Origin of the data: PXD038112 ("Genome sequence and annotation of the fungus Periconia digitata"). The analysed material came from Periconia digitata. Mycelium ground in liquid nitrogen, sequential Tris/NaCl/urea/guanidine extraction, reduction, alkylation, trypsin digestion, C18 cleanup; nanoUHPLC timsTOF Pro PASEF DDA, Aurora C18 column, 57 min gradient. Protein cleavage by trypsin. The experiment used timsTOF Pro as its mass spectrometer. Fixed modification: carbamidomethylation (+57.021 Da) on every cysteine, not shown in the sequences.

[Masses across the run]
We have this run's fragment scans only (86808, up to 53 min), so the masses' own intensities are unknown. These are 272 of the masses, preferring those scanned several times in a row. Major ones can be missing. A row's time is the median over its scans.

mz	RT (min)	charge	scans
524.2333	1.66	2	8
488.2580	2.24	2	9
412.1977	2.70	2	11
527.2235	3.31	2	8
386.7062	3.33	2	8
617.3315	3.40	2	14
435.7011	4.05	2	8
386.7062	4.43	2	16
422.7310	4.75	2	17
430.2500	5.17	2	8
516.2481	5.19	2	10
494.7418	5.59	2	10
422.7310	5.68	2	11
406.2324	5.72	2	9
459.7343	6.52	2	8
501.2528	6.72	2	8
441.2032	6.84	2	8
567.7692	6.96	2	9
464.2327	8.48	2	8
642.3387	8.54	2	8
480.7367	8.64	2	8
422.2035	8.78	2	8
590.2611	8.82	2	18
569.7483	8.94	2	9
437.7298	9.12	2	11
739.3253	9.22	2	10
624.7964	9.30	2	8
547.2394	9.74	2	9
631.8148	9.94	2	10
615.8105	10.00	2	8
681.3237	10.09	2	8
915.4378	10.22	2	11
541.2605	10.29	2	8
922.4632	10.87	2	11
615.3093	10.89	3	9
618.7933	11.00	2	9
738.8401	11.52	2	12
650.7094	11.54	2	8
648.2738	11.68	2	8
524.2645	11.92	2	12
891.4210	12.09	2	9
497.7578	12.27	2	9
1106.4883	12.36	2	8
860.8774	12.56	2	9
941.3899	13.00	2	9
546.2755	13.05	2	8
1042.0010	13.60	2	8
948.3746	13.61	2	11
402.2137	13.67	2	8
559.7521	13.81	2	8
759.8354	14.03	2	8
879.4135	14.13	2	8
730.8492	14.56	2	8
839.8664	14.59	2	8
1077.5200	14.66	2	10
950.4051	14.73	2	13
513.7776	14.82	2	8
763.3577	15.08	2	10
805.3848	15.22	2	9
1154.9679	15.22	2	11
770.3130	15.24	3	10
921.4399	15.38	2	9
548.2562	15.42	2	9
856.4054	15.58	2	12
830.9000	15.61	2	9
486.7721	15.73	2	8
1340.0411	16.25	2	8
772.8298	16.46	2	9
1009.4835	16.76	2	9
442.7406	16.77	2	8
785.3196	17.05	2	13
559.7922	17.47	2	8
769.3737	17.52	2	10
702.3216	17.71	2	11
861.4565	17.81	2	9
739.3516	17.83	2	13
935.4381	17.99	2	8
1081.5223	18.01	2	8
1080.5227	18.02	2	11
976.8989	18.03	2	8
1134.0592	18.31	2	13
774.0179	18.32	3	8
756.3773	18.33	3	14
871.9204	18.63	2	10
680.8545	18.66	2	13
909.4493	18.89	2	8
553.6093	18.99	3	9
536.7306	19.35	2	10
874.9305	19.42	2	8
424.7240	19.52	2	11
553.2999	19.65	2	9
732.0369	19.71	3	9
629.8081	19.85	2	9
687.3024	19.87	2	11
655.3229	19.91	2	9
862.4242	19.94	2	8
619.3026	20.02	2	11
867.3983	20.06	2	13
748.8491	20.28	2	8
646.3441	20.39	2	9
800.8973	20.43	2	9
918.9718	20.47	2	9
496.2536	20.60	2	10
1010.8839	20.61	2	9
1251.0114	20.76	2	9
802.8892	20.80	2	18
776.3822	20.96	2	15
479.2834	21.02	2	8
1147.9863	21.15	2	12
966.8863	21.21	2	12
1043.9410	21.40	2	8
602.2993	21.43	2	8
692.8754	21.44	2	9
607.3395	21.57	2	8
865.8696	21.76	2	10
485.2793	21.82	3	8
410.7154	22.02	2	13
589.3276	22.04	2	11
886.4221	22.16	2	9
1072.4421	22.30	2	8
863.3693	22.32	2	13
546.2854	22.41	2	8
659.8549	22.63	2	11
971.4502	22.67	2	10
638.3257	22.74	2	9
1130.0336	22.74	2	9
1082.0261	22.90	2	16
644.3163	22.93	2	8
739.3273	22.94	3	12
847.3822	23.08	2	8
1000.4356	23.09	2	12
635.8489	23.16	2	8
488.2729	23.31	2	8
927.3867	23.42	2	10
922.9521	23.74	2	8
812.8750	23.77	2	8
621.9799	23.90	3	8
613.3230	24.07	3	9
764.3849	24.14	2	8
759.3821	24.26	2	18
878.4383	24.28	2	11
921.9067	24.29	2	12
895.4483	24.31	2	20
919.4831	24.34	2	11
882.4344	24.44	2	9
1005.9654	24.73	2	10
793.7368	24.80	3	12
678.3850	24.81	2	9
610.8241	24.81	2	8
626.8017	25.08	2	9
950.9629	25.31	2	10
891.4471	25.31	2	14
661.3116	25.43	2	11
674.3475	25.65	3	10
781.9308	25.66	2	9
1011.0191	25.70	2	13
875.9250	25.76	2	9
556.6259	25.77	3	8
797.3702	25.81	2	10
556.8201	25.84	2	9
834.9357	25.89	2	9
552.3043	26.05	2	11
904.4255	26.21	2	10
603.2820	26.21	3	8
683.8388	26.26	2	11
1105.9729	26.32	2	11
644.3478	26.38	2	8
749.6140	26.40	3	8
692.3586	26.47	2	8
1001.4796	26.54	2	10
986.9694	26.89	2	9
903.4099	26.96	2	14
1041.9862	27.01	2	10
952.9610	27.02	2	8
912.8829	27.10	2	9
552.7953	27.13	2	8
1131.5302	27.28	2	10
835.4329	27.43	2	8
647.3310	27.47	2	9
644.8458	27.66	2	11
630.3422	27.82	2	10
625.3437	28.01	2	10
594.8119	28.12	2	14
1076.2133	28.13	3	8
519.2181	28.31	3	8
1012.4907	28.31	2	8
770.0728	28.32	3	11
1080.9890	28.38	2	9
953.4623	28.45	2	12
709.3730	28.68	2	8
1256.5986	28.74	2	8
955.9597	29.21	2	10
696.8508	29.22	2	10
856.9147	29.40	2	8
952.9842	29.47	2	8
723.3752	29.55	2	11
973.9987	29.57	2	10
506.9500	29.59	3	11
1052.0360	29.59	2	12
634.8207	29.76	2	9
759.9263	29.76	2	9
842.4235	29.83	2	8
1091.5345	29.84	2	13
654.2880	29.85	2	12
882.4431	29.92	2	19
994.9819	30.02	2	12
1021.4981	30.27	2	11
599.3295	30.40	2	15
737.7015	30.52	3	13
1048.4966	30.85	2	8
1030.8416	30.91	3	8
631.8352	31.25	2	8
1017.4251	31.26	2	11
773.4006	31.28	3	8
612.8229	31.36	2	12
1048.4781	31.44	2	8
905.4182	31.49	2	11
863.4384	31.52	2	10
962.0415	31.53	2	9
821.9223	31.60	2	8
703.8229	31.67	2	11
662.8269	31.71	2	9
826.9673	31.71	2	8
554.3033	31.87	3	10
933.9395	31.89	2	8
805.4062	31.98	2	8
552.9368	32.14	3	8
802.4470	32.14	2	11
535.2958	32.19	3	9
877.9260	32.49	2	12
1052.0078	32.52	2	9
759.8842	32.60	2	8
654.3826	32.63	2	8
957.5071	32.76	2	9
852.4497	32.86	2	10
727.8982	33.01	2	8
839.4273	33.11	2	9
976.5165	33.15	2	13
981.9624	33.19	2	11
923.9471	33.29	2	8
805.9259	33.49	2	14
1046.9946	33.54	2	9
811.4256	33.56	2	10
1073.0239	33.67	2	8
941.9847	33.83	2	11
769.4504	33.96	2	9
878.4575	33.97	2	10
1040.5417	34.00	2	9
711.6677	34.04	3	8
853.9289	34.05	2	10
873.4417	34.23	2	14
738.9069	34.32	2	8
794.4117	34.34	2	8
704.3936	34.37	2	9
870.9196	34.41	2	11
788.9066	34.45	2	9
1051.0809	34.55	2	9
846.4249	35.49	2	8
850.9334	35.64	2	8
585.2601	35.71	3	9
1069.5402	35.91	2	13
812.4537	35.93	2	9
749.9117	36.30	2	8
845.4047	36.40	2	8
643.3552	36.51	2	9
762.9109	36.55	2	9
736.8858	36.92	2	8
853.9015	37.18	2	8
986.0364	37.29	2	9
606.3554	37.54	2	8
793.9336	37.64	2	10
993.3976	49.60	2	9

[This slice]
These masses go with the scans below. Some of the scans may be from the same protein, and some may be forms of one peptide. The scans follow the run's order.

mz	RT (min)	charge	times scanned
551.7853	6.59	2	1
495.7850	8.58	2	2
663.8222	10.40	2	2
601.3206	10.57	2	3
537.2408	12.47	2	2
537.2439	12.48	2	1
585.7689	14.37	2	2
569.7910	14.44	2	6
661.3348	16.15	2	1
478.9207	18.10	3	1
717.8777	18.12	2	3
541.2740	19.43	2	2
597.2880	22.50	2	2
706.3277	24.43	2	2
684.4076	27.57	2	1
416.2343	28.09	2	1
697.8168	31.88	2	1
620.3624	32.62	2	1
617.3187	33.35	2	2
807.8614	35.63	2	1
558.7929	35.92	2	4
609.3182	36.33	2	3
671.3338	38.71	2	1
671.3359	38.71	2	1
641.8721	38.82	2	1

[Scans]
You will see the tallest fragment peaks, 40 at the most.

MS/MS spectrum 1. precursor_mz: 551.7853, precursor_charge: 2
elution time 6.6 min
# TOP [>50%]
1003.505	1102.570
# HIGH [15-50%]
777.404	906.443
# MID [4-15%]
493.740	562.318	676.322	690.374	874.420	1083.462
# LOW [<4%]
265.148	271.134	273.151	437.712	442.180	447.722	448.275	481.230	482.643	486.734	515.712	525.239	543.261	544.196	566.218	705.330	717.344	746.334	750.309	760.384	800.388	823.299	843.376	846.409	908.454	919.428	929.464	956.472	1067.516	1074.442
Top hit: VPESQTSNIK
Conf.: 99%
Protein: Succinate dehydrogenase [ubiquinone] iron-sulfur subunit, mitochondrial (PDIGIT_LOCUS14779, A0A9W4USW5)
Marked peaks: 273.151: y5-NH3++ | 493.740: y9-NH3++ | 562.318: y5 | 690.374: y6 | 760.384: y7-NH3 | 777.404: y7 | 843.376: b8 | 906.443: y8 | 956.472: b9 | 1003.505: y9 | 1102.570: p

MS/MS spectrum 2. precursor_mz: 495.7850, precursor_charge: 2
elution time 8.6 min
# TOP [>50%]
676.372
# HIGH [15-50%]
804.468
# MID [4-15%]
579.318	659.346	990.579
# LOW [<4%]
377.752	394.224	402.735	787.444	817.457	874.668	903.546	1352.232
Top hit: SVKPYLQR
Conf.: 99%
Protein: Succinate dehydrogenase [ubiquinone] iron-sulfur subunit, mitochondrial (PDIGIT_LOCUS14779, A0A9W4USW5)
Marked peaks: 394.224: y6-NH3++ | 402.735: y6++ | 579.318: y4 | 659.346: y5-NH3 | 676.372: y5 | 787.444: y6-NH3 | 804.468: y6 | 903.546: y7

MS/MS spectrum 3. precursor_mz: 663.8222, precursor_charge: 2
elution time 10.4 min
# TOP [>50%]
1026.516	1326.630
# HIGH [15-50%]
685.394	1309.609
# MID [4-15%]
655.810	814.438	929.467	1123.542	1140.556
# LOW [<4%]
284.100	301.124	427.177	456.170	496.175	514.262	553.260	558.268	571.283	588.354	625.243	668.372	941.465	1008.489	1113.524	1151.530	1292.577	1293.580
Top hit: WNPDEPTSKPR
Conf.: 99%
Protein: Succinate dehydrogenase [ubiquinone] iron-sulfur subunit, mitochondrial (PDIGIT_LOCUS14779, A0A9W4USW5)
Marked peaks: 284.100: b2-NH3 | 301.124: b2 | 456.170: int(NPDE) | 496.175: b4-NH3 | 668.372: y6-NH3 | 685.394: y6 | 814.438: y7 | 929.467: y8 | 1026.516: y9 | 1123.542: y10-NH3 | 1140.556: y10 | 1326.630: p

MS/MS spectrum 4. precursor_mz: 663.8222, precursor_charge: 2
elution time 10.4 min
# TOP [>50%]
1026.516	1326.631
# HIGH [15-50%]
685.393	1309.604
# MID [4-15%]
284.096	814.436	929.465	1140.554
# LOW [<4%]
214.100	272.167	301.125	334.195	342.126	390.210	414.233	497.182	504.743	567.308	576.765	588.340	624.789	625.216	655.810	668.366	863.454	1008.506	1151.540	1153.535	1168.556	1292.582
Same precursor as scan 3 and at about the same time. Recurring here: that scan's b2, y6, y7, y8, y9 and y10.
Top hit: WNPDEPTSKPR
Conf.: 99%
Protein: Succinate dehydrogenase [ubiquinone] iron-sulfur subunit, mitochondrial (PDIGIT_LOCUS14779, A0A9W4USW5)
Marked peaks: 272.167: y2 | 284.096: b2-NH3 | 301.125: b2 | 334.195: y6-H2O++ | 342.126: int(PDE) | 414.233: int(PTSK) | 576.765: b10++ | 588.340: y5 | 625.216: b5-NH3 | 668.366: y6-NH3 | 685.393: y6 | 814.436: y7 | 929.465: y8 | 1008.506: y9-H2O | 1026.516: y9 | 1140.554: y10 | 1326.631: p

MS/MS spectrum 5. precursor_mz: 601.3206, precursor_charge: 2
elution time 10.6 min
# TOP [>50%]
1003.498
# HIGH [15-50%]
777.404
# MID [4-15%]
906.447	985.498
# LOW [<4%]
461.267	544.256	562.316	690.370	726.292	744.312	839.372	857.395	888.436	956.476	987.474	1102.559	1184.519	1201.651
Compared with scan 1, the neutral mass is about 99.07 Da heavier. Recurring here: scan 1's y5, y6, y7, y8 and y9.
Top hit: VVPESQTSNIK
Conf.: 99%
Protein: Succinate dehydrogenase [ubiquinone] iron-sulfur subunit, mitochondrial (PDIGIT_LOCUS14779, A0A9W4USW5)
Marked peaks: 461.267: y4 | 562.316: y5 | 690.370: y6 | 777.404: y7 | 888.436: y8-H2O | 906.447: y8 | 985.498: y9-H2O | 1003.498: y9 | 1102.559: y10

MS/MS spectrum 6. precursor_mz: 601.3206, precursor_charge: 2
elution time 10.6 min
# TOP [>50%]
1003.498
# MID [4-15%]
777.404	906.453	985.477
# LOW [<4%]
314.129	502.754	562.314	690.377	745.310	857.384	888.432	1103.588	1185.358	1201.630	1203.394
The same precursor as scan 5 and at about the same time. Shared peaks include that scan's y5, y6, y7, y8 and y9.
Top hit: VVPESQTSNIK
Conf.: 99%
Protein: Succinate dehydrogenase [ubiquinone] iron-sulfur subunit, mitochondrial (PDIGIT_LOCUS14779, A0A9W4USW5)
Marked peaks: 562.314: y5 | 690.377: y6 | 777.404: y7 | 888.432: y8-H2O | 906.453: y8 | 985.477: y9-H2O | 1003.498: y9 | 1201.630: p

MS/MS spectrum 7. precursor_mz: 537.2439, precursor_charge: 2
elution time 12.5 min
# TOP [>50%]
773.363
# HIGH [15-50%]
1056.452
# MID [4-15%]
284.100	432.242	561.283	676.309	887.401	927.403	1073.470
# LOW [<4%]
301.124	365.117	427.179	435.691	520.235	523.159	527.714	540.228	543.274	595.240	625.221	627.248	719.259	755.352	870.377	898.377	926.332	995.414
Relative to scan 3, this peptide measures about 253.16 Da lighter. The peaks in common include scan 3's b2. Shifted by that mass: that scan's y6 to 432.242 (y4 here), y7 to 561.283 (y5 here), y8 to 676.309 (y6 here), y9 to 773.363 (y7 here), y10 to 887.401 (y8 here).
Top hit: WNPDEPTSK
Conf.: 99%
Protein: Succinate dehydrogenase [ubiquinone] iron-sulfur subunit, mitochondrial (PDIGIT_LOCUS14779, A0A9W4USW5)
Marked peaks: 284.100: b2-NH3 | 301.124: b2 | 432.242: y4 | 435.691: y8-NH3++ | 540.228: int(PDEPT) | 543.274: y5-H2O | 561.283: y5 | 625.221: b5-NH3 | 676.309: y6 | 755.352: y7-H2O | 773.363: y7 | 870.377: y8-NH3 | 887.401: y8

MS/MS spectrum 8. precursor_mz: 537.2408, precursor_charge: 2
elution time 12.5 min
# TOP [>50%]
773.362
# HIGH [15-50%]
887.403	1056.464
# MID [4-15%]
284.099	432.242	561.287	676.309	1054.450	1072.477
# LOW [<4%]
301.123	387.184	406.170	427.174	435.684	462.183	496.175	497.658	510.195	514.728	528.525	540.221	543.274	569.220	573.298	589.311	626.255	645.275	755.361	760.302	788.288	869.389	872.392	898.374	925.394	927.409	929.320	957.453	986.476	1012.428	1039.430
The same precursor as scan 7 and at about the same time. Shared peaks include that scan's y4, y5, y6, y7 and y8.
Top hit: WNPDEPTSK
Conf.: 99%
Protein: Succinate dehydrogenase [ubiquinone] iron-sulfur subunit, mitochondrial (PDIGIT_LOCUS14779, A0A9W4USW5)
Marked peaks: 284.099: b2-NH3 | 387.184: y7++ | 432.242: y4 | 496.175: b4-NH3 | 543.274: y5-H2O | 561.287: y5 | 676.309: y6 | 773.362: y7 | 869.389: y8-H2O | 887.403: y8

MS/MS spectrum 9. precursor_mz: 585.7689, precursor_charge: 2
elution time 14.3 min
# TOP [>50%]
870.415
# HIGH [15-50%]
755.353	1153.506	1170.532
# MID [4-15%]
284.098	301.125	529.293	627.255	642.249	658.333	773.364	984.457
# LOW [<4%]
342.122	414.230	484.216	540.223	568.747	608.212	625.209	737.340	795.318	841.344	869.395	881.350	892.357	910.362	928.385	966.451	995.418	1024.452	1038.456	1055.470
Against scan 7, the neutral mass is about 97.05 Da heavier. Recurring here: scan 7's b2. Moved by the same mass: that scan's y4 to 529.293 (y5 here), y5 to 658.333 (y6 here), y6 to 773.364 (y7 here), y7 to 870.415 (y8 here), y8 to 984.457 (y9 here).
Top hit: WNPDEPTSKP
Conf.: 99%
Protein: Succinate dehydrogenase [ubiquinone] iron-sulfur subunit, mitochondrial (PDIGIT_LOCUS14779, A0A9W4USW5)
Marked peaks: 284.098: b2-NH3 | 301.125: b2 | 414.230: y4-H2O | 484.216: y9-NH3++ | 529.293: y5 | 540.223: int(PDEPT) | 627.255: int(PDEPTS) | 642.249: b5 | 658.333: y6 | 755.353: y7-H2O | 773.364: y7 | 870.415: y8 | 910.362: b8-NH3 | 966.451: y9-H2O | 984.457: y9 | 1038.456: b9-NH3 | 1055.470: b9 | 1170.532: p

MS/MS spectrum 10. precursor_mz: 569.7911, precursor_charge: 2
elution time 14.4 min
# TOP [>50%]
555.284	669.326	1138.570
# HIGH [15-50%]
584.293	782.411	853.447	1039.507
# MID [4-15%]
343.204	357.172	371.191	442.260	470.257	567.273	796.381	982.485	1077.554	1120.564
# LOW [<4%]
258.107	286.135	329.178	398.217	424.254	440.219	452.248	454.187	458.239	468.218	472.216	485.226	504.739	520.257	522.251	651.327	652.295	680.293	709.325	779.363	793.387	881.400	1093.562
Top hit: VGEAINPDPAR
Conf.: 99%
Protein: Succinate dehydrogenase [ubiquinone] iron-sulfur subunit, mitochondrial (PDIGIT_LOCUS14779, A0A9W4USW5)
Marked peaks: 258.107: int(GEA) | 286.135: b3 | 329.178: a4 | 343.204: y3 | 357.172: b4 | 371.191: int(GEAI) | 440.219: y4-H2O | 442.260: a5 | 452.248: b5-H2O | 458.239: y4 | 470.257: b5 | 520.257: y10++ | 555.284: y5 | 567.273: b6-NH3 | 584.293: b6 | 651.327: y6-H2O | 652.295: y6-NH3 | 669.326: y6 | 779.363: b8-NH3 | 782.411: y7 | 796.381: b8 | 853.447: y8 | 982.485: y9 | 1039.507: y10 | 1138.570: p

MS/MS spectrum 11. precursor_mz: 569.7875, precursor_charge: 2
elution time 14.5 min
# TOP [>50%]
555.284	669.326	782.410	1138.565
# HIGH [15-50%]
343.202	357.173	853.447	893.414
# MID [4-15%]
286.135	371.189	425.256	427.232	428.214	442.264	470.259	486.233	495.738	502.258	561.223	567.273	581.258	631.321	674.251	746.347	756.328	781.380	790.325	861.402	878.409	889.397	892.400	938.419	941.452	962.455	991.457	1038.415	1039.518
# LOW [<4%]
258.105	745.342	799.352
The same precursor as scan 10 and at about the same time. The peaks in common include scan 10's b4, b5, y3, y5, y6, y7, y8 and y10.
Top hit: VGEAINPDPAR
Conf.: 99%
Protein: Succinate dehydrogenase [ubiquinone] iron-sulfur subunit, mitochondrial (PDIGIT_LOCUS14779, A0A9W4USW5)
Marked peaks: 258.105: int(GEA) | 286.135: b3 | 343.202: y3 | 357.173: b4 | 371.189: int(GEAI) | 427.232: y8++ | 428.214: int(EAIN) | 442.264: a5 | 470.259: b5 | 555.284: y5 | 567.273: b6-NH3 | 669.326: y6 | 782.410: y7 | 853.447: y8 | 893.414: b9 | 1039.518: y10

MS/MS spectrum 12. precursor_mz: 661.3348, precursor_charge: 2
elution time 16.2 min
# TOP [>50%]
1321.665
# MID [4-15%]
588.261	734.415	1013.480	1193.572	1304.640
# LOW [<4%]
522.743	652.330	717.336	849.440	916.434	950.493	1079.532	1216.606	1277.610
Top hit: KNETDPTLTFR
Conf.: 99%
Protein: Succinate dehydrogenase [ubiquinone] iron-sulfur subunit, mitochondrial (PDIGIT_LOCUS14779, A0A9W4USW5)
Marked peaks: 588.261: b5 | 652.330: p-H2O++ | 734.415: y6 | 849.440: y7 | 950.493: y8 | 1079.532: y9 | 1193.572: y10 | 1321.665: p

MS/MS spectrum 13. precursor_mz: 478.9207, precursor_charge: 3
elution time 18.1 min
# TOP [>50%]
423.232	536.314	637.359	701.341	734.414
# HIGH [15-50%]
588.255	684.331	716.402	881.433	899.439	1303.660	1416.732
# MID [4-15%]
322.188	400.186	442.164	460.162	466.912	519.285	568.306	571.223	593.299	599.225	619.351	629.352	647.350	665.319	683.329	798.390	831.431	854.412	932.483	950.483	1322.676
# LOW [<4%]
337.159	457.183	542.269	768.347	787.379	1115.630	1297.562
Compared with scan 12, the neutral mass is about 113.09 Da heavier. Recurring here: scan 12's y6 and y8. Shifted by that mass: that scan's b5 to 701.341 (b6 here).
Top hit: IKNETDPTLTFR
Conf.: 99%
Protein: Succinate dehydrogenase [ubiquinone] iron-sulfur subunit, mitochondrial (PDIGIT_LOCUS14779, A0A9W4USW5)
Marked peaks: 322.188: y2 | 423.232: y3 | 460.162: int(NETD) | 519.285: y4-NH3 | 536.314: y4 | 568.306: b5-H2O | 619.351: y5-H2O | 637.359: y5 | 683.329: b6-H2O | 701.341: b6 | 716.402: y6-H2O | 734.414: y6 | 798.390: b7 | 831.431: y7-H2O | 881.433: b8-H2O | 899.439: b8 | 932.483: y8-H2O | 950.483: y8 | 1303.660: y11-H2O

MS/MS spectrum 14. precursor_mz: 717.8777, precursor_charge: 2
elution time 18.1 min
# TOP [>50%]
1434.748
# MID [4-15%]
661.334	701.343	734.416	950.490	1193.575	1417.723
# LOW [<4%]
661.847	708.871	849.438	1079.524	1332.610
Same neutral mass as scan 13, at another charge and at about the same time. The peaks in common include that scan's b6, y6 and y8.
Top hit: IKNETDPTLTFR
Conf.: 99%
Protein: Succinate dehydrogenase [ubiquinone] iron-sulfur subunit, mitochondrial (PDIGIT_LOCUS14779, A0A9W4USW5)
Marked peaks: 661.334: y11++ | 701.343: b6 | 708.871: p-H2O++ | 734.416: y6 | 849.438: y7 | 950.490: y8 | 1079.524: y9 | 1193.575: y10 | 1434.748: p

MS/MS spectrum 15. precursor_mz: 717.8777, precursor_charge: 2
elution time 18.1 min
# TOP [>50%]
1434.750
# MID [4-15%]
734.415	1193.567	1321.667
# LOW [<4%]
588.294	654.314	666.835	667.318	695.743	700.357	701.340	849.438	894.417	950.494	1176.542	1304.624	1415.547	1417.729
The same precursor as scan 14 and at about the same time. Recurring here: scan 14's b6, y6, y7, y8 and y10.
Top hit: IKNETDPTLTFR
Conf.: 90%
Protein: Succinate dehydrogenase [ubiquinone] iron-sulfur subunit, mitochondrial (PDIGIT_LOCUS14779, A0A9W4USW5)
Marked peaks: 701.340: b6 | 734.415: y6 | 849.438: y7 | 950.494: y8 | 1176.542: y10-NH3 | 1193.567: y10 | 1304.624: y11-NH3 | 1321.667: y11 | 1434.750: p

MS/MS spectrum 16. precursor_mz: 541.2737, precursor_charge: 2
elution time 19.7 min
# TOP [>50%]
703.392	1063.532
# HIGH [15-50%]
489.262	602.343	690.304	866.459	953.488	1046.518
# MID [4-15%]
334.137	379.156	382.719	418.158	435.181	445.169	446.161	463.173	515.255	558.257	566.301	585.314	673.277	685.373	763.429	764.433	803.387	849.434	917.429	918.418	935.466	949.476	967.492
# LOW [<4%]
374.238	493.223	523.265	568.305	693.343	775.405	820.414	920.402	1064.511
Top hit: QSYTLDLNK
Conf.: 99%
Protein: Succinate dehydrogenase [ubiquinone] iron-sulfur subunit, mitochondrial (PDIGIT_LOCUS14779, A0A9W4USW5)
Marked peaks: 374.238: y3 | 379.156: b3 | 463.173: b4-NH3 | 489.262: y4 | 493.223: int(YTLD) | 585.314: y5-NH3 | 602.343: y5 | 685.373: y6-H2O | 690.304: b6-H2O | 703.392: y6 | 803.387: b7-H2O | 849.434: y7-NH3 | 866.459: y7 | 917.429: b8-H2O | 918.418: b8-NH3 | 935.466: y8-H2O | 953.488: y8

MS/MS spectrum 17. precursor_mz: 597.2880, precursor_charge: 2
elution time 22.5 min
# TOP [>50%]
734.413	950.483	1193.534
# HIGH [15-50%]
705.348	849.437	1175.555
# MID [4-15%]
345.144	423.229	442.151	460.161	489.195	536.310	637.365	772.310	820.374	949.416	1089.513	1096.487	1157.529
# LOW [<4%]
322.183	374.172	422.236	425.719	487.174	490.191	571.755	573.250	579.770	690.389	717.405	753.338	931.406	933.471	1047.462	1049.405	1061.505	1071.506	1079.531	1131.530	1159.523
Compared with scan 12, this peptide measures about 128.09 Da lighter. Shared peaks include scan 12's y6, y7, y8 and y9. Moved by the same mass: scan 12's b5 to 460.161 (b4 here).
Top hit: NETDPTLTFR
Conf.: 99%
Protein: Succinate dehydrogenase [ubiquinone] iron-sulfur subunit, mitochondrial (PDIGIT_LOCUS14779, A0A9W4USW5)
Marked peaks: 322.183: y2 | 423.229: y3 | 442.151: b4-H2O | 460.161: b4 | 536.310: y4 | 637.365: y5 | 734.413: y6 | 753.338: b7-H2O | 849.437: y7 | 933.471: y8-NH3 | 950.483: y8 | 1061.505: y9-H2O | 1079.531: y9

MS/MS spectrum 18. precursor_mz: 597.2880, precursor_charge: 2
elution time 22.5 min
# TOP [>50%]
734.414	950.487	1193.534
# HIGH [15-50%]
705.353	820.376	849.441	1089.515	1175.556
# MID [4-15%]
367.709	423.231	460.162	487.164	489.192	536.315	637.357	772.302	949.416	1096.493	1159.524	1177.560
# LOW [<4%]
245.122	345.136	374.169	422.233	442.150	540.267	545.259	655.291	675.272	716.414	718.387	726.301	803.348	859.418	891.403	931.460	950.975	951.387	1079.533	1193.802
The same precursor as scan 17 and at about the same time. Shared peaks include scan 17's b4, y3, y4, y5, y6, y7, y8 and y9.
Top hit: NETDPTLTFR
Conf.: 99%
Protein: Succinate dehydrogenase [ubiquinone] iron-sulfur subunit, mitochondrial (PDIGIT_LOCUS14779, A0A9W4USW5)
Marked peaks: 345.136: b3 | 367.709: y6++ | 423.231: y3 | 442.150: b4-H2O | 460.162: b4 | 536.315: y4 | 540.267: y9++ | 637.357: y5 | 716.414: y6-H2O | 734.414: y6 | 849.441: y7 | 950.487: y8 | 1079.533: y9

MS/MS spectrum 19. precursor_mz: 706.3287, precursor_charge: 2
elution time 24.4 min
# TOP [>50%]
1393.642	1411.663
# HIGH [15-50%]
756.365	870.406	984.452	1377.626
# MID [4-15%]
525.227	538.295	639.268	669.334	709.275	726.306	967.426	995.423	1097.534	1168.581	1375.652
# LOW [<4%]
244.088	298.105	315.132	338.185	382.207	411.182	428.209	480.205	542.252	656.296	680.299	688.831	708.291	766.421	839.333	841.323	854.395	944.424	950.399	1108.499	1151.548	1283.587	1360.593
Top hit: QDALNNSMSLYR
Conf.: 99%
Protein: Succinate dehydrogenase [ubiquinone] iron-sulfur subunit, mitochondrial (PDIGIT_LOCUS14779, A0A9W4USW5)
Marked peaks: 244.088: b2 | 298.105: b3-NH3 | 315.132: b3 | 338.185: y2 | 411.182: b4-NH3 | 428.209: b4 | 525.227: b5-NH3 | 538.295: y4 | 542.252: b5 | 639.268: b6-NH3 | 656.296: b6 | 669.334: y5 | 726.306: b7-NH3 | 756.365: y6 | 870.406: y7 | 967.426: y8-NH3 | 984.452: y8 | 1097.534: y9 | 1151.548: y10-NH3 | 1168.581: y10 | 1283.587: y11 | 1411.663: p

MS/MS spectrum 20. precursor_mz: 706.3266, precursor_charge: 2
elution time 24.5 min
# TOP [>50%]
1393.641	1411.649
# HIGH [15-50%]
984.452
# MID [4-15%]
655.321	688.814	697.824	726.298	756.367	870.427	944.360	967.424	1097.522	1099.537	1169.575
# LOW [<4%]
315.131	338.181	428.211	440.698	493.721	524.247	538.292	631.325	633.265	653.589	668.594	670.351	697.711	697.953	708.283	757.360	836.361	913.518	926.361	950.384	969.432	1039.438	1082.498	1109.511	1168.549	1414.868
The same precursor as scan 19 and at about the same time. The peaks in common include scan 19's b3, b4, y2, y4, y6, y8 and y9.
Top hit: QDALNNSMSLYR
Conf.: 99%
Protein: Succinate dehydrogenase [ubiquinone] iron-sulfur subunit, mitochondrial (PDIGIT_LOCUS14779, A0A9W4USW5)
Marked peaks: 315.131: b3 | 338.181: y2 | 428.211: b4 | 524.247: b5-H2O | 538.292: y4 | 697.824: p-NH3++ | 726.298: b7-NH3 | 756.367: y6 | 870.427: y7 | 944.360: b9-NH3 | 967.424: y8-NH3 | 984.452: y8 | 1097.522: y9 | 1411.649: p

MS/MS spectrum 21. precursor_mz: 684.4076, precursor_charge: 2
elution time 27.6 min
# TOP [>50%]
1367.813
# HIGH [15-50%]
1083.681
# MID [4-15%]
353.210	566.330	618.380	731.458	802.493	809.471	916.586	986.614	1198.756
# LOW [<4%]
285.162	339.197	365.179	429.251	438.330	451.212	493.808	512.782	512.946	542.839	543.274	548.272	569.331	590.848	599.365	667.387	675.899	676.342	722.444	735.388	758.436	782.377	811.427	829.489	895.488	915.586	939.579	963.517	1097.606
Top hit: GLNPALAITEIKK
Conf.: 99%
Protein: Succinate dehydrogenase [ubiquinone] iron-sulfur subunit, mitochondrial (PDIGIT_LOCUS14779, A0A9W4USW5)
Marked peaks: 365.179: b4-NH3 | 493.808: y9++ | 566.330: b6 | 590.848: y11-NH3++ | 599.365: y11++ | 618.380: y5 | 675.899: p-NH3++ | 731.458: y6 | 802.493: y7 | 915.586: y8 | 963.517: b10-NH3 | 986.614: y9 | 1083.681: y10 | 1367.813: p

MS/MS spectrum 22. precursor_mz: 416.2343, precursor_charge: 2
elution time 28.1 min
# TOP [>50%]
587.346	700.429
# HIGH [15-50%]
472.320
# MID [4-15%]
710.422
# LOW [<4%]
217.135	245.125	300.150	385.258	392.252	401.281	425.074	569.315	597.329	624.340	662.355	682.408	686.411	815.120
Top hit: MLDALIR
Conf.: 98%
Protein: Succinate dehydrogenase [ubiquinone] iron-sulfur subunit, mitochondrial (PDIGIT_LOCUS14779, A0A9W4USW5)
Marked peaks: 217.135: a2 | 401.281: y3 | 472.320: y4 | 587.346: y5 | 700.429: y6

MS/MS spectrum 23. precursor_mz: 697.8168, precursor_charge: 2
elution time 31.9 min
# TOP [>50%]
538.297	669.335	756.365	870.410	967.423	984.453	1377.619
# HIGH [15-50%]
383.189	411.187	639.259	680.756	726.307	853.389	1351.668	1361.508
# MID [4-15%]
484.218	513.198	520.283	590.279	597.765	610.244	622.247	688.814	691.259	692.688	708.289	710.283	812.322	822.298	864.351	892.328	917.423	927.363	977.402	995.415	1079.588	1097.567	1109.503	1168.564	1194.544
Compared with scan 20, the neutral mass is about 17.02 Da lighter. The peaks in common include that scan's y4, y6, y7 and y8. Shifted by that mass: that scan's b4 to 411.187.
Top hit: (pyro)-QDALNNSMSLYR
Conf.: 99%
Protein: Succinate dehydrogenase [ubiquinone] iron-sulfur subunit, mitochondrial (PDIGIT_LOCUS14779, A0A9W4USW5)
Marked peaks: 383.189: a4 | 411.187: b4 | 484.218: y8-NH3++ | 520.283: y4-H2O | 538.297: y4 | 622.247: b6-NH3 | 669.335: y5 | 688.814: p-H2O++ | 708.289: b7-H2O | 726.307: b7 | 756.365: y6 | 853.389: y7-NH3 | 870.410: y7 | 967.423: y8-NH3 | 984.453: y8 | 1168.564: y10

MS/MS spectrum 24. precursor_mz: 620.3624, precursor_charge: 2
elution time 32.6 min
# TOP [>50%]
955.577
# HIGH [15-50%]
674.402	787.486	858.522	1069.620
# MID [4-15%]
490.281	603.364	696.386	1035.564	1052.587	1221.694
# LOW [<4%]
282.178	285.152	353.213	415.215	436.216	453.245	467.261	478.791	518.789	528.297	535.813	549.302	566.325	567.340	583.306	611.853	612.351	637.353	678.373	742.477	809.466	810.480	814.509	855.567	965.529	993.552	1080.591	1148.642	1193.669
Against scan 21, the neutral mass is about 128.09 Da lighter. Recurring here: that scan's b6. Moved by the same mass: that scan's y5 to 490.281 (y4 here), y6 to 603.364 (y5 here), y7 to 674.402 (y6 here), y8 to 787.486 (y7 here), y9 to 858.522 (y8 here).
Top hit: GLNPALAITEIK
Conf.: 99%
Protein: Succinate dehydrogenase [ubiquinone] iron-sulfur subunit, mitochondrial (PDIGIT_LOCUS14779, A0A9W4USW5)
Marked peaks: 282.178: int(PAL) | 285.152: b3 | 353.213: int(PALA) | 415.215: int(AITE) | 436.216: b5-NH3 | 453.245: b5 | 490.281: y4 | 549.302: b6-NH3 | 566.325: b6 | 603.364: y5 | 611.853: p-NH3++ | 612.351: p-NH3++ M+1 | 637.353: b7 | 674.402: y6 | 787.486: y7 | 858.522: y8 | 955.577: y9 | 1052.587: y10-NH3 | 1069.620: y10

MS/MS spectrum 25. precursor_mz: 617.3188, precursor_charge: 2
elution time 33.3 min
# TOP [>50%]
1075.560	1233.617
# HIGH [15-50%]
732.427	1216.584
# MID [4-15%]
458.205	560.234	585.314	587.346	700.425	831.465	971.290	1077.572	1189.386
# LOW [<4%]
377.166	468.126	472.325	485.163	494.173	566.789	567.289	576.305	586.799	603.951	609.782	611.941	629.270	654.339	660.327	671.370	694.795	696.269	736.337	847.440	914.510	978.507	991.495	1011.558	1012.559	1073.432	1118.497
Relative to scan 22, this peptide measures about 402.17 Da heavier. Recurring here: scan 22's y4, y5 and y6.
Top hit: TGPM(ox)MLDALIR
Conf.: 98%
Protein: Succinate dehydrogenase [ubiquinone] iron-sulfur subunit, mitochondrial (PDIGIT_LOCUS14779, A0A9W4USW5)
Marked peaks: 472.325: y4 | 566.789: y10++ | 585.314: p-CH4SO++ | 587.346: y5 | 629.270: b6-H2O | 700.425: y6 | 831.465: y7 | 914.510: y8-CH4SO | 978.507: y8 | 1011.558: y9-CH4SO | 1012.559: y9-CH4SO M+1 | 1075.560: y9 | 1233.617: p

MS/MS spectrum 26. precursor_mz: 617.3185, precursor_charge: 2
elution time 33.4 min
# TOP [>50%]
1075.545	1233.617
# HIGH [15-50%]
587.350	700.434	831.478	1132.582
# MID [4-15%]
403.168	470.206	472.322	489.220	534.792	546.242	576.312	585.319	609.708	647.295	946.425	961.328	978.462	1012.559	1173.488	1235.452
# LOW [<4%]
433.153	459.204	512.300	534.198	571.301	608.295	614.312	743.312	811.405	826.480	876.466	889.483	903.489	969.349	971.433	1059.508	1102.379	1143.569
Same precursor as scan 25 and at about the same time. Shared peaks include scan 25's y4, y5, y6, y7 and y9.
Top hit: TGPM(ox)MLDALIR
Conf.: 98%
Protein: Succinate dehydrogenase [ubiquinone] iron-sulfur subunit, mitochondrial (PDIGIT_LOCUS14779, A0A9W4USW5)
Marked peaks: 403.168: b4 | 433.153: int(GPM(ox)M) | 470.206: b5-CH4SO | 472.322: y4 | 489.220: int(PM(ox)ML) | 534.198: b5 | 585.319: p-CH4SO++ | 587.350: y5 | 647.295: b6 | 700.434: y6 | 831.478: y7 | 946.425: b9 | 1059.508: b10 | 1075.545: y9 | 1132.582: y10

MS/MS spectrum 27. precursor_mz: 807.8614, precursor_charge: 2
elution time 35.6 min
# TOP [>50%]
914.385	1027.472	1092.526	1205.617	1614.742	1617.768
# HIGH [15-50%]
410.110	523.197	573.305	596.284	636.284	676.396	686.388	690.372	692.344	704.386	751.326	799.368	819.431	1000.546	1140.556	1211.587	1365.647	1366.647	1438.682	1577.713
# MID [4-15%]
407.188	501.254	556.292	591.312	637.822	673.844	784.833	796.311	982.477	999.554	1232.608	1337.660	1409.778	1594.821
Top hit: KLDGLYECILCAC
Conf.: 99%
Protein: Succinate dehydrogenase [ubiquinone] iron-sulfur subunit, mitochondrial (PDIGIT_LOCUS14779, A0A9W4USW5)
Marked peaks: 410.110: y3 | 523.197: y4 | 636.284: y5 | 690.372: b6 | 796.311: y6 | 799.368: p-NH3++ | 819.431: b7 | 1092.526: b9 | 1205.617: b10 | 1337.660: a11 | 1365.647: b11

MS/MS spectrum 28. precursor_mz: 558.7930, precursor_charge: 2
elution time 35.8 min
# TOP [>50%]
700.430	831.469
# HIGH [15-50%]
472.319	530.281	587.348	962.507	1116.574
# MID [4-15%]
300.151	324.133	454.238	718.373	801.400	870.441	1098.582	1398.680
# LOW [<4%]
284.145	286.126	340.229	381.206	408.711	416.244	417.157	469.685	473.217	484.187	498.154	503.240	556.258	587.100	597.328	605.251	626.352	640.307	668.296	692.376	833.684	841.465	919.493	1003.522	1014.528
Relative to scan 22, the neutral mass is about 285.12 Da heavier. Recurring here: that scan's y4, y5 and y6.
Top hit: GPMMLDALIR
Conf.: 99%
Protein: Succinate dehydrogenase [ubiquinone] iron-sulfur subunit, mitochondrial (PDIGIT_LOCUS14779, A0A9W4USW5)
Marked peaks: 286.126: b3 | 300.151: int(LDA) | 416.244: y7++ | 417.157: b4 | 472.319: y4 | 530.281: y9++ | 587.348: y5 | 700.430: y6 | 831.469: y7 | 962.507: y8 | 1116.574: p

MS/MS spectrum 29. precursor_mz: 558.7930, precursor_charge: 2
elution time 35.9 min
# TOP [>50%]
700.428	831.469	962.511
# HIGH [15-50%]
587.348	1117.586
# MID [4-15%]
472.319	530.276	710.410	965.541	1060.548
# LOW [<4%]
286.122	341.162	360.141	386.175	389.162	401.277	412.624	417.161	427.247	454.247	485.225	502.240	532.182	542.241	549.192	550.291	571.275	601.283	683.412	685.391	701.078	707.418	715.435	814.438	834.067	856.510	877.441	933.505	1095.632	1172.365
Same precursor as scan 28 and at about the same time. Recurring here: that scan's b3, b4, y4, y5, y6, y7, y8 and y9++.
Top hit: GPMMLDALIR
Conf.: 99%
Protein: Succinate dehydrogenase [ubiquinone] iron-sulfur subunit, mitochondrial (PDIGIT_LOCUS14779, A0A9W4USW5)
Marked peaks: 286.122: b3 | 360.141: int(PMM) | 417.161: b4 | 472.319: y4 | 530.276: y9++ | 550.291: p-NH3++ | 587.348: y5 | 683.412: y6-NH3 | 700.428: y6 | 814.438: y7-NH3 | 831.469: y7 | 962.511: y8

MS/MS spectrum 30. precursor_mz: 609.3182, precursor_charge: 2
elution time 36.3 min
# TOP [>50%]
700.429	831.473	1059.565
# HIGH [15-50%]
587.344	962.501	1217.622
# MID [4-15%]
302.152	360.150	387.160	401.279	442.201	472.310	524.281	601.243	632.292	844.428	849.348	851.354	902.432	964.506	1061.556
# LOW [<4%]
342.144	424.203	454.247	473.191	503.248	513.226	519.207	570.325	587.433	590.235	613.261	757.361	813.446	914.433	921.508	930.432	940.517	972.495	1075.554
Relative to scan 26, the neutral mass is about 16.00 Da lighter. The peaks in common include that scan's y5, y6 and y7. Moved by the same mass: scan 26's b4 to 387.160, b9 to 930.432, y9 to 1059.565.
Top hit: TGPMMLDALIR
Conf.: 99%
Protein: Succinate dehydrogenase [ubiquinone] iron-sulfur subunit, mitochondrial (PDIGIT_LOCUS14779, A0A9W4USW5)
Marked peaks: 387.160: b4 | 401.279: y3 | 570.325: y5-NH3 | 587.344: y5 | 700.429: y6 | 813.446: y7-H2O | 831.473: y7 | 930.432: b9 | 962.501: y8 | 1059.565: y9 | 1217.622: p

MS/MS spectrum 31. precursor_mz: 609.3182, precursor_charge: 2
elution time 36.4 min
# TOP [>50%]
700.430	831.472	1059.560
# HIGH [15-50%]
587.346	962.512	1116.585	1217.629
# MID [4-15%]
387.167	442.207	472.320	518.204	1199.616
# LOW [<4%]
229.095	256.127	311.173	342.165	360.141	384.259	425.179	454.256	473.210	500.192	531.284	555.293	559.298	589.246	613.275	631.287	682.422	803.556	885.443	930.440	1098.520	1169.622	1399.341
The same precursor as scan 30 and at about the same time. The peaks in common include scan 30's b4, b9, y5, y6, y7, y8 and y9.
Top hit: TGPMMLDALIR
Conf.: 99%
Protein: Succinate dehydrogenase [ubiquinone] iron-sulfur subunit, mitochondrial (PDIGIT_LOCUS14779, A0A9W4USW5)
Marked peaks: 256.127: b3 | 360.141: int(PMM) | 384.259: y3-NH3 | 387.167: b4 | 472.320: y4 | 500.192: b5-H2O | 518.204: b5 | 587.346: y5 | 613.275: b6-H2O | 631.287: b6 | 682.422: y6-H2O | 700.430: y6 | 831.472: y7 | 930.440: b9 | 962.512: y8 | 1059.560: y9 | 1116.585: y10 | 1217.629: p

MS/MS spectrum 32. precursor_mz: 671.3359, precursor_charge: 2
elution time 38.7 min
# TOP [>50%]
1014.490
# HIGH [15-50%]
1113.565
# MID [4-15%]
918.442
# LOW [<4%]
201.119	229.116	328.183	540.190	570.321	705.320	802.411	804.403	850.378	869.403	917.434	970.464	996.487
Top hit: DLVPDMTLFYK
Conf.: 99%
Protein: Succinate dehydrogenase [ubiquinone] iron-sulfur subunit, mitochondrial (PDIGIT_LOCUS14779, A0A9W4USW5)
Marked peaks: 201.119: a2 | 229.116: b2 | 328.183: b3 | 570.321: y4 | 705.320: int(PDMTLF) | 802.411: y6 | 917.434: y7 | 996.487: y8-H2O | 1014.490: y8 | 1113.565: y9

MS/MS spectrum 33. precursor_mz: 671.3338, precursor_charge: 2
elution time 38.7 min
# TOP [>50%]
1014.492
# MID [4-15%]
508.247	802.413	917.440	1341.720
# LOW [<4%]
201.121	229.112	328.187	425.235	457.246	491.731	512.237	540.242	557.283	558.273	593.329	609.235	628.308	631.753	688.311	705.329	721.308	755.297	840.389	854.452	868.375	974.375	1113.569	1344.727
Same precursor as scan 32 and at about the same time. Recurring here: scan 32's b3, y6, y7, y8 and y9.
Top hit: DLVPDMTLFYK
Conf.: 99%
Protein: Succinate dehydrogenase [ubiquinone] iron-sulfur subunit, mitochondrial (PDIGIT_LOCUS14779, A0A9W4USW5)
Marked peaks: 201.121: a2 | 328.187: b3 | 425.235: b4 | 457.246: y3 | 557.283: y9++ | 705.329: int(PDMTLF) | 802.413: y6 | 917.440: y7 | 1014.492: y8 | 1113.569: y9

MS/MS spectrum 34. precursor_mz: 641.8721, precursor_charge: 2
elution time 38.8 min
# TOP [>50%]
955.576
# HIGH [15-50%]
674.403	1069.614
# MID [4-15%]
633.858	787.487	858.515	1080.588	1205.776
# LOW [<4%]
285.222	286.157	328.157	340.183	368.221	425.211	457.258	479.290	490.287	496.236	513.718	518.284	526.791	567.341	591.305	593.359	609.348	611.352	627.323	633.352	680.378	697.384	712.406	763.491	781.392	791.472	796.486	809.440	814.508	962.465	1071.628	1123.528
Against scan 24, the neutral mass is about 43.02 Da heavier. Shared peaks include scan 24's y4, y6, y7, y8, y9 and y10. Moved by the same mass: scan 24's b7 to 680.378.
Top hit: (carb)-GLNPALAITEIK
Conf.: 85%
Protein: Succinate dehydrogenase [ubiquinone] iron-sulfur subunit, mitochondrial (PDIGIT_LOCUS14779, A0A9W4USW5)
Marked peaks: 328.157: b3 | 425.211: b4 | 490.287: y4 | 526.791: y10-NH3++ | 633.352: p-NH3++ | 674.403: y6 | 680.378: b7 | 787.487: y7 | 858.515: y8 | 955.576: y9 | 1069.614: y10

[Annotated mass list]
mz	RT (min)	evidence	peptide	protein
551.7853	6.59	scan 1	VPESQTSNIK	Succinate dehydrogenase [ubiquinone] iron-sulfur subunit, mitochondrial (A0A9W4USW5)
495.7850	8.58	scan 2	SVKPYLQR	Succinate dehydrogenase [ubiquinone] iron-sulfur subunit, mitochondrial (A0A9W4USW5)
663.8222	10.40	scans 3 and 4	WNPDEPTSKPR	Succinate dehydrogenase [ubiquinone] iron-sulfur subunit, mitochondrial (A0A9W4USW5)
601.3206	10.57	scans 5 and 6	VVPESQTSNIK	Succinate dehydrogenase [ubiquinone] iron-sulfur subunit, mitochondrial (A0A9W4USW5)
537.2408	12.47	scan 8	WNPDEPTSK	Succinate dehydrogenase [ubiquinone] iron-sulfur subunit, mitochondrial (A0A9W4USW5)
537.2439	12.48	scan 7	WNPDEPTSK	Succinate dehydrogenase [ubiquinone] iron-sulfur subunit, mitochondrial (A0A9W4USW5)
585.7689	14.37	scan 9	WNPDEPTSKP	Succinate dehydrogenase [ubiquinone] iron-sulfur subunit, mitochondrial (A0A9W4USW5)
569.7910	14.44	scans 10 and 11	VGEAINPDPAR	Succinate dehydrogenase [ubiquinone] iron-sulfur subunit, mitochondrial (A0A9W4USW5)
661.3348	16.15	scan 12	KNETDPTLTFR	Succinate dehydrogenase [ubiquinone] iron-sulfur subunit, mitochondrial (A0A9W4USW5)
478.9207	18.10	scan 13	IKNETDPTLTFR	Succinate dehydrogenase [ubiquinone] iron-sulfur subunit, mitochondrial (A0A9W4USW5)
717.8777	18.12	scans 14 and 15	IKNETDPTLTFR	Succinate dehydrogenase [ubiquinone] iron-sulfur subunit, mitochondrial (A0A9W4USW5)
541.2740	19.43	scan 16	QSYTLDLNK	Succinate dehydrogenase [ubiquinone] iron-sulfur subunit, mitochondrial (A0A9W4USW5)
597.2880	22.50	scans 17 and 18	NETDPTLTFR	Succinate dehydrogenase [ubiquinone] iron-sulfur subunit, mitochondrial (A0A9W4USW5)
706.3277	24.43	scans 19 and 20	QDALNNSMSLYR	Succinate dehydrogenase [ubiquinone] iron-sulfur subunit, mitochondrial (A0A9W4USW5)
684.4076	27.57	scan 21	GLNPALAITEIKK	Succinate dehydrogenase [ubiquinone] iron-sulfur subunit, mitochondrial (A0A9W4USW5)
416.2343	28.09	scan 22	MLDALIR	Succinate dehydrogenase [ubiquinone] iron-sulfur subunit, mitochondrial (A0A9W4USW5)
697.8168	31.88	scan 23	(pyro)-QDALNNSMSLYR	Succinate dehydrogenase [ubiquinone] iron-sulfur subunit, mitochondrial (A0A9W4USW5)
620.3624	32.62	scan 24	GLNPALAITEIK	Succinate dehydrogenase [ubiquinone] iron-sulfur subunit, mitochondrial (A0A9W4USW5)
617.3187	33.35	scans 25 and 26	TGPM(ox)MLDALIR	Succinate dehydrogenase [ubiquinone] iron-sulfur subunit, mitochondrial (A0A9W4USW5)
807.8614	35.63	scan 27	KLDGLYECILCAC	Succinate dehydrogenase [ubiquinone] iron-sulfur subunit, mitochondrial (A0A9W4USW5)
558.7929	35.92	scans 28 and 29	GPMMLDALIR	Succinate dehydrogenase [ubiquinone] iron-sulfur subunit, mitochondrial (A0A9W4USW5)
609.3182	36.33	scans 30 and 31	TGPMMLDALIR	Succinate dehydrogenase [ubiquinone] iron-sulfur subunit, mitochondrial (A0A9W4USW5)
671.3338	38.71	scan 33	DLVPDMTLFYK	Succinate dehydrogenase [ubiquinone] iron-sulfur subunit, mitochondrial (A0A9W4USW5)
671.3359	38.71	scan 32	DLVPDMTLFYK	Succinate dehydrogenase [ubiquinone] iron-sulfur subunit, mitochondrial (A0A9W4USW5)
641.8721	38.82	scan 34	(carb)-GLNPALAITEIK	Succinate dehydrogenase [ubiquinone] iron-sulfur subunit, mitochondrial (A0A9W4USW5)

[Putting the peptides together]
- Scans 1, 2, 3, 4, 5, 6, 7, 8, 9, 10, 11, 12, 13, 14, 15, 16, 17, 18, 19, 20, 21, 22, 23, 24, 25, 26, 27, 28, 29, 30, 31, 32, 33 and 34: 19 peptides of Succinate dehydrogenase [ubiquinone] iron-sulfur subunit, mitochondrial (PDIGIT_LOCUS14779, A0A9W4USW5). These scans cover residues 44-54, 56-66, 84-94, 96-127, 175-185, 189-196, 215-227, 267-278 and 292-304 of its 309 residues.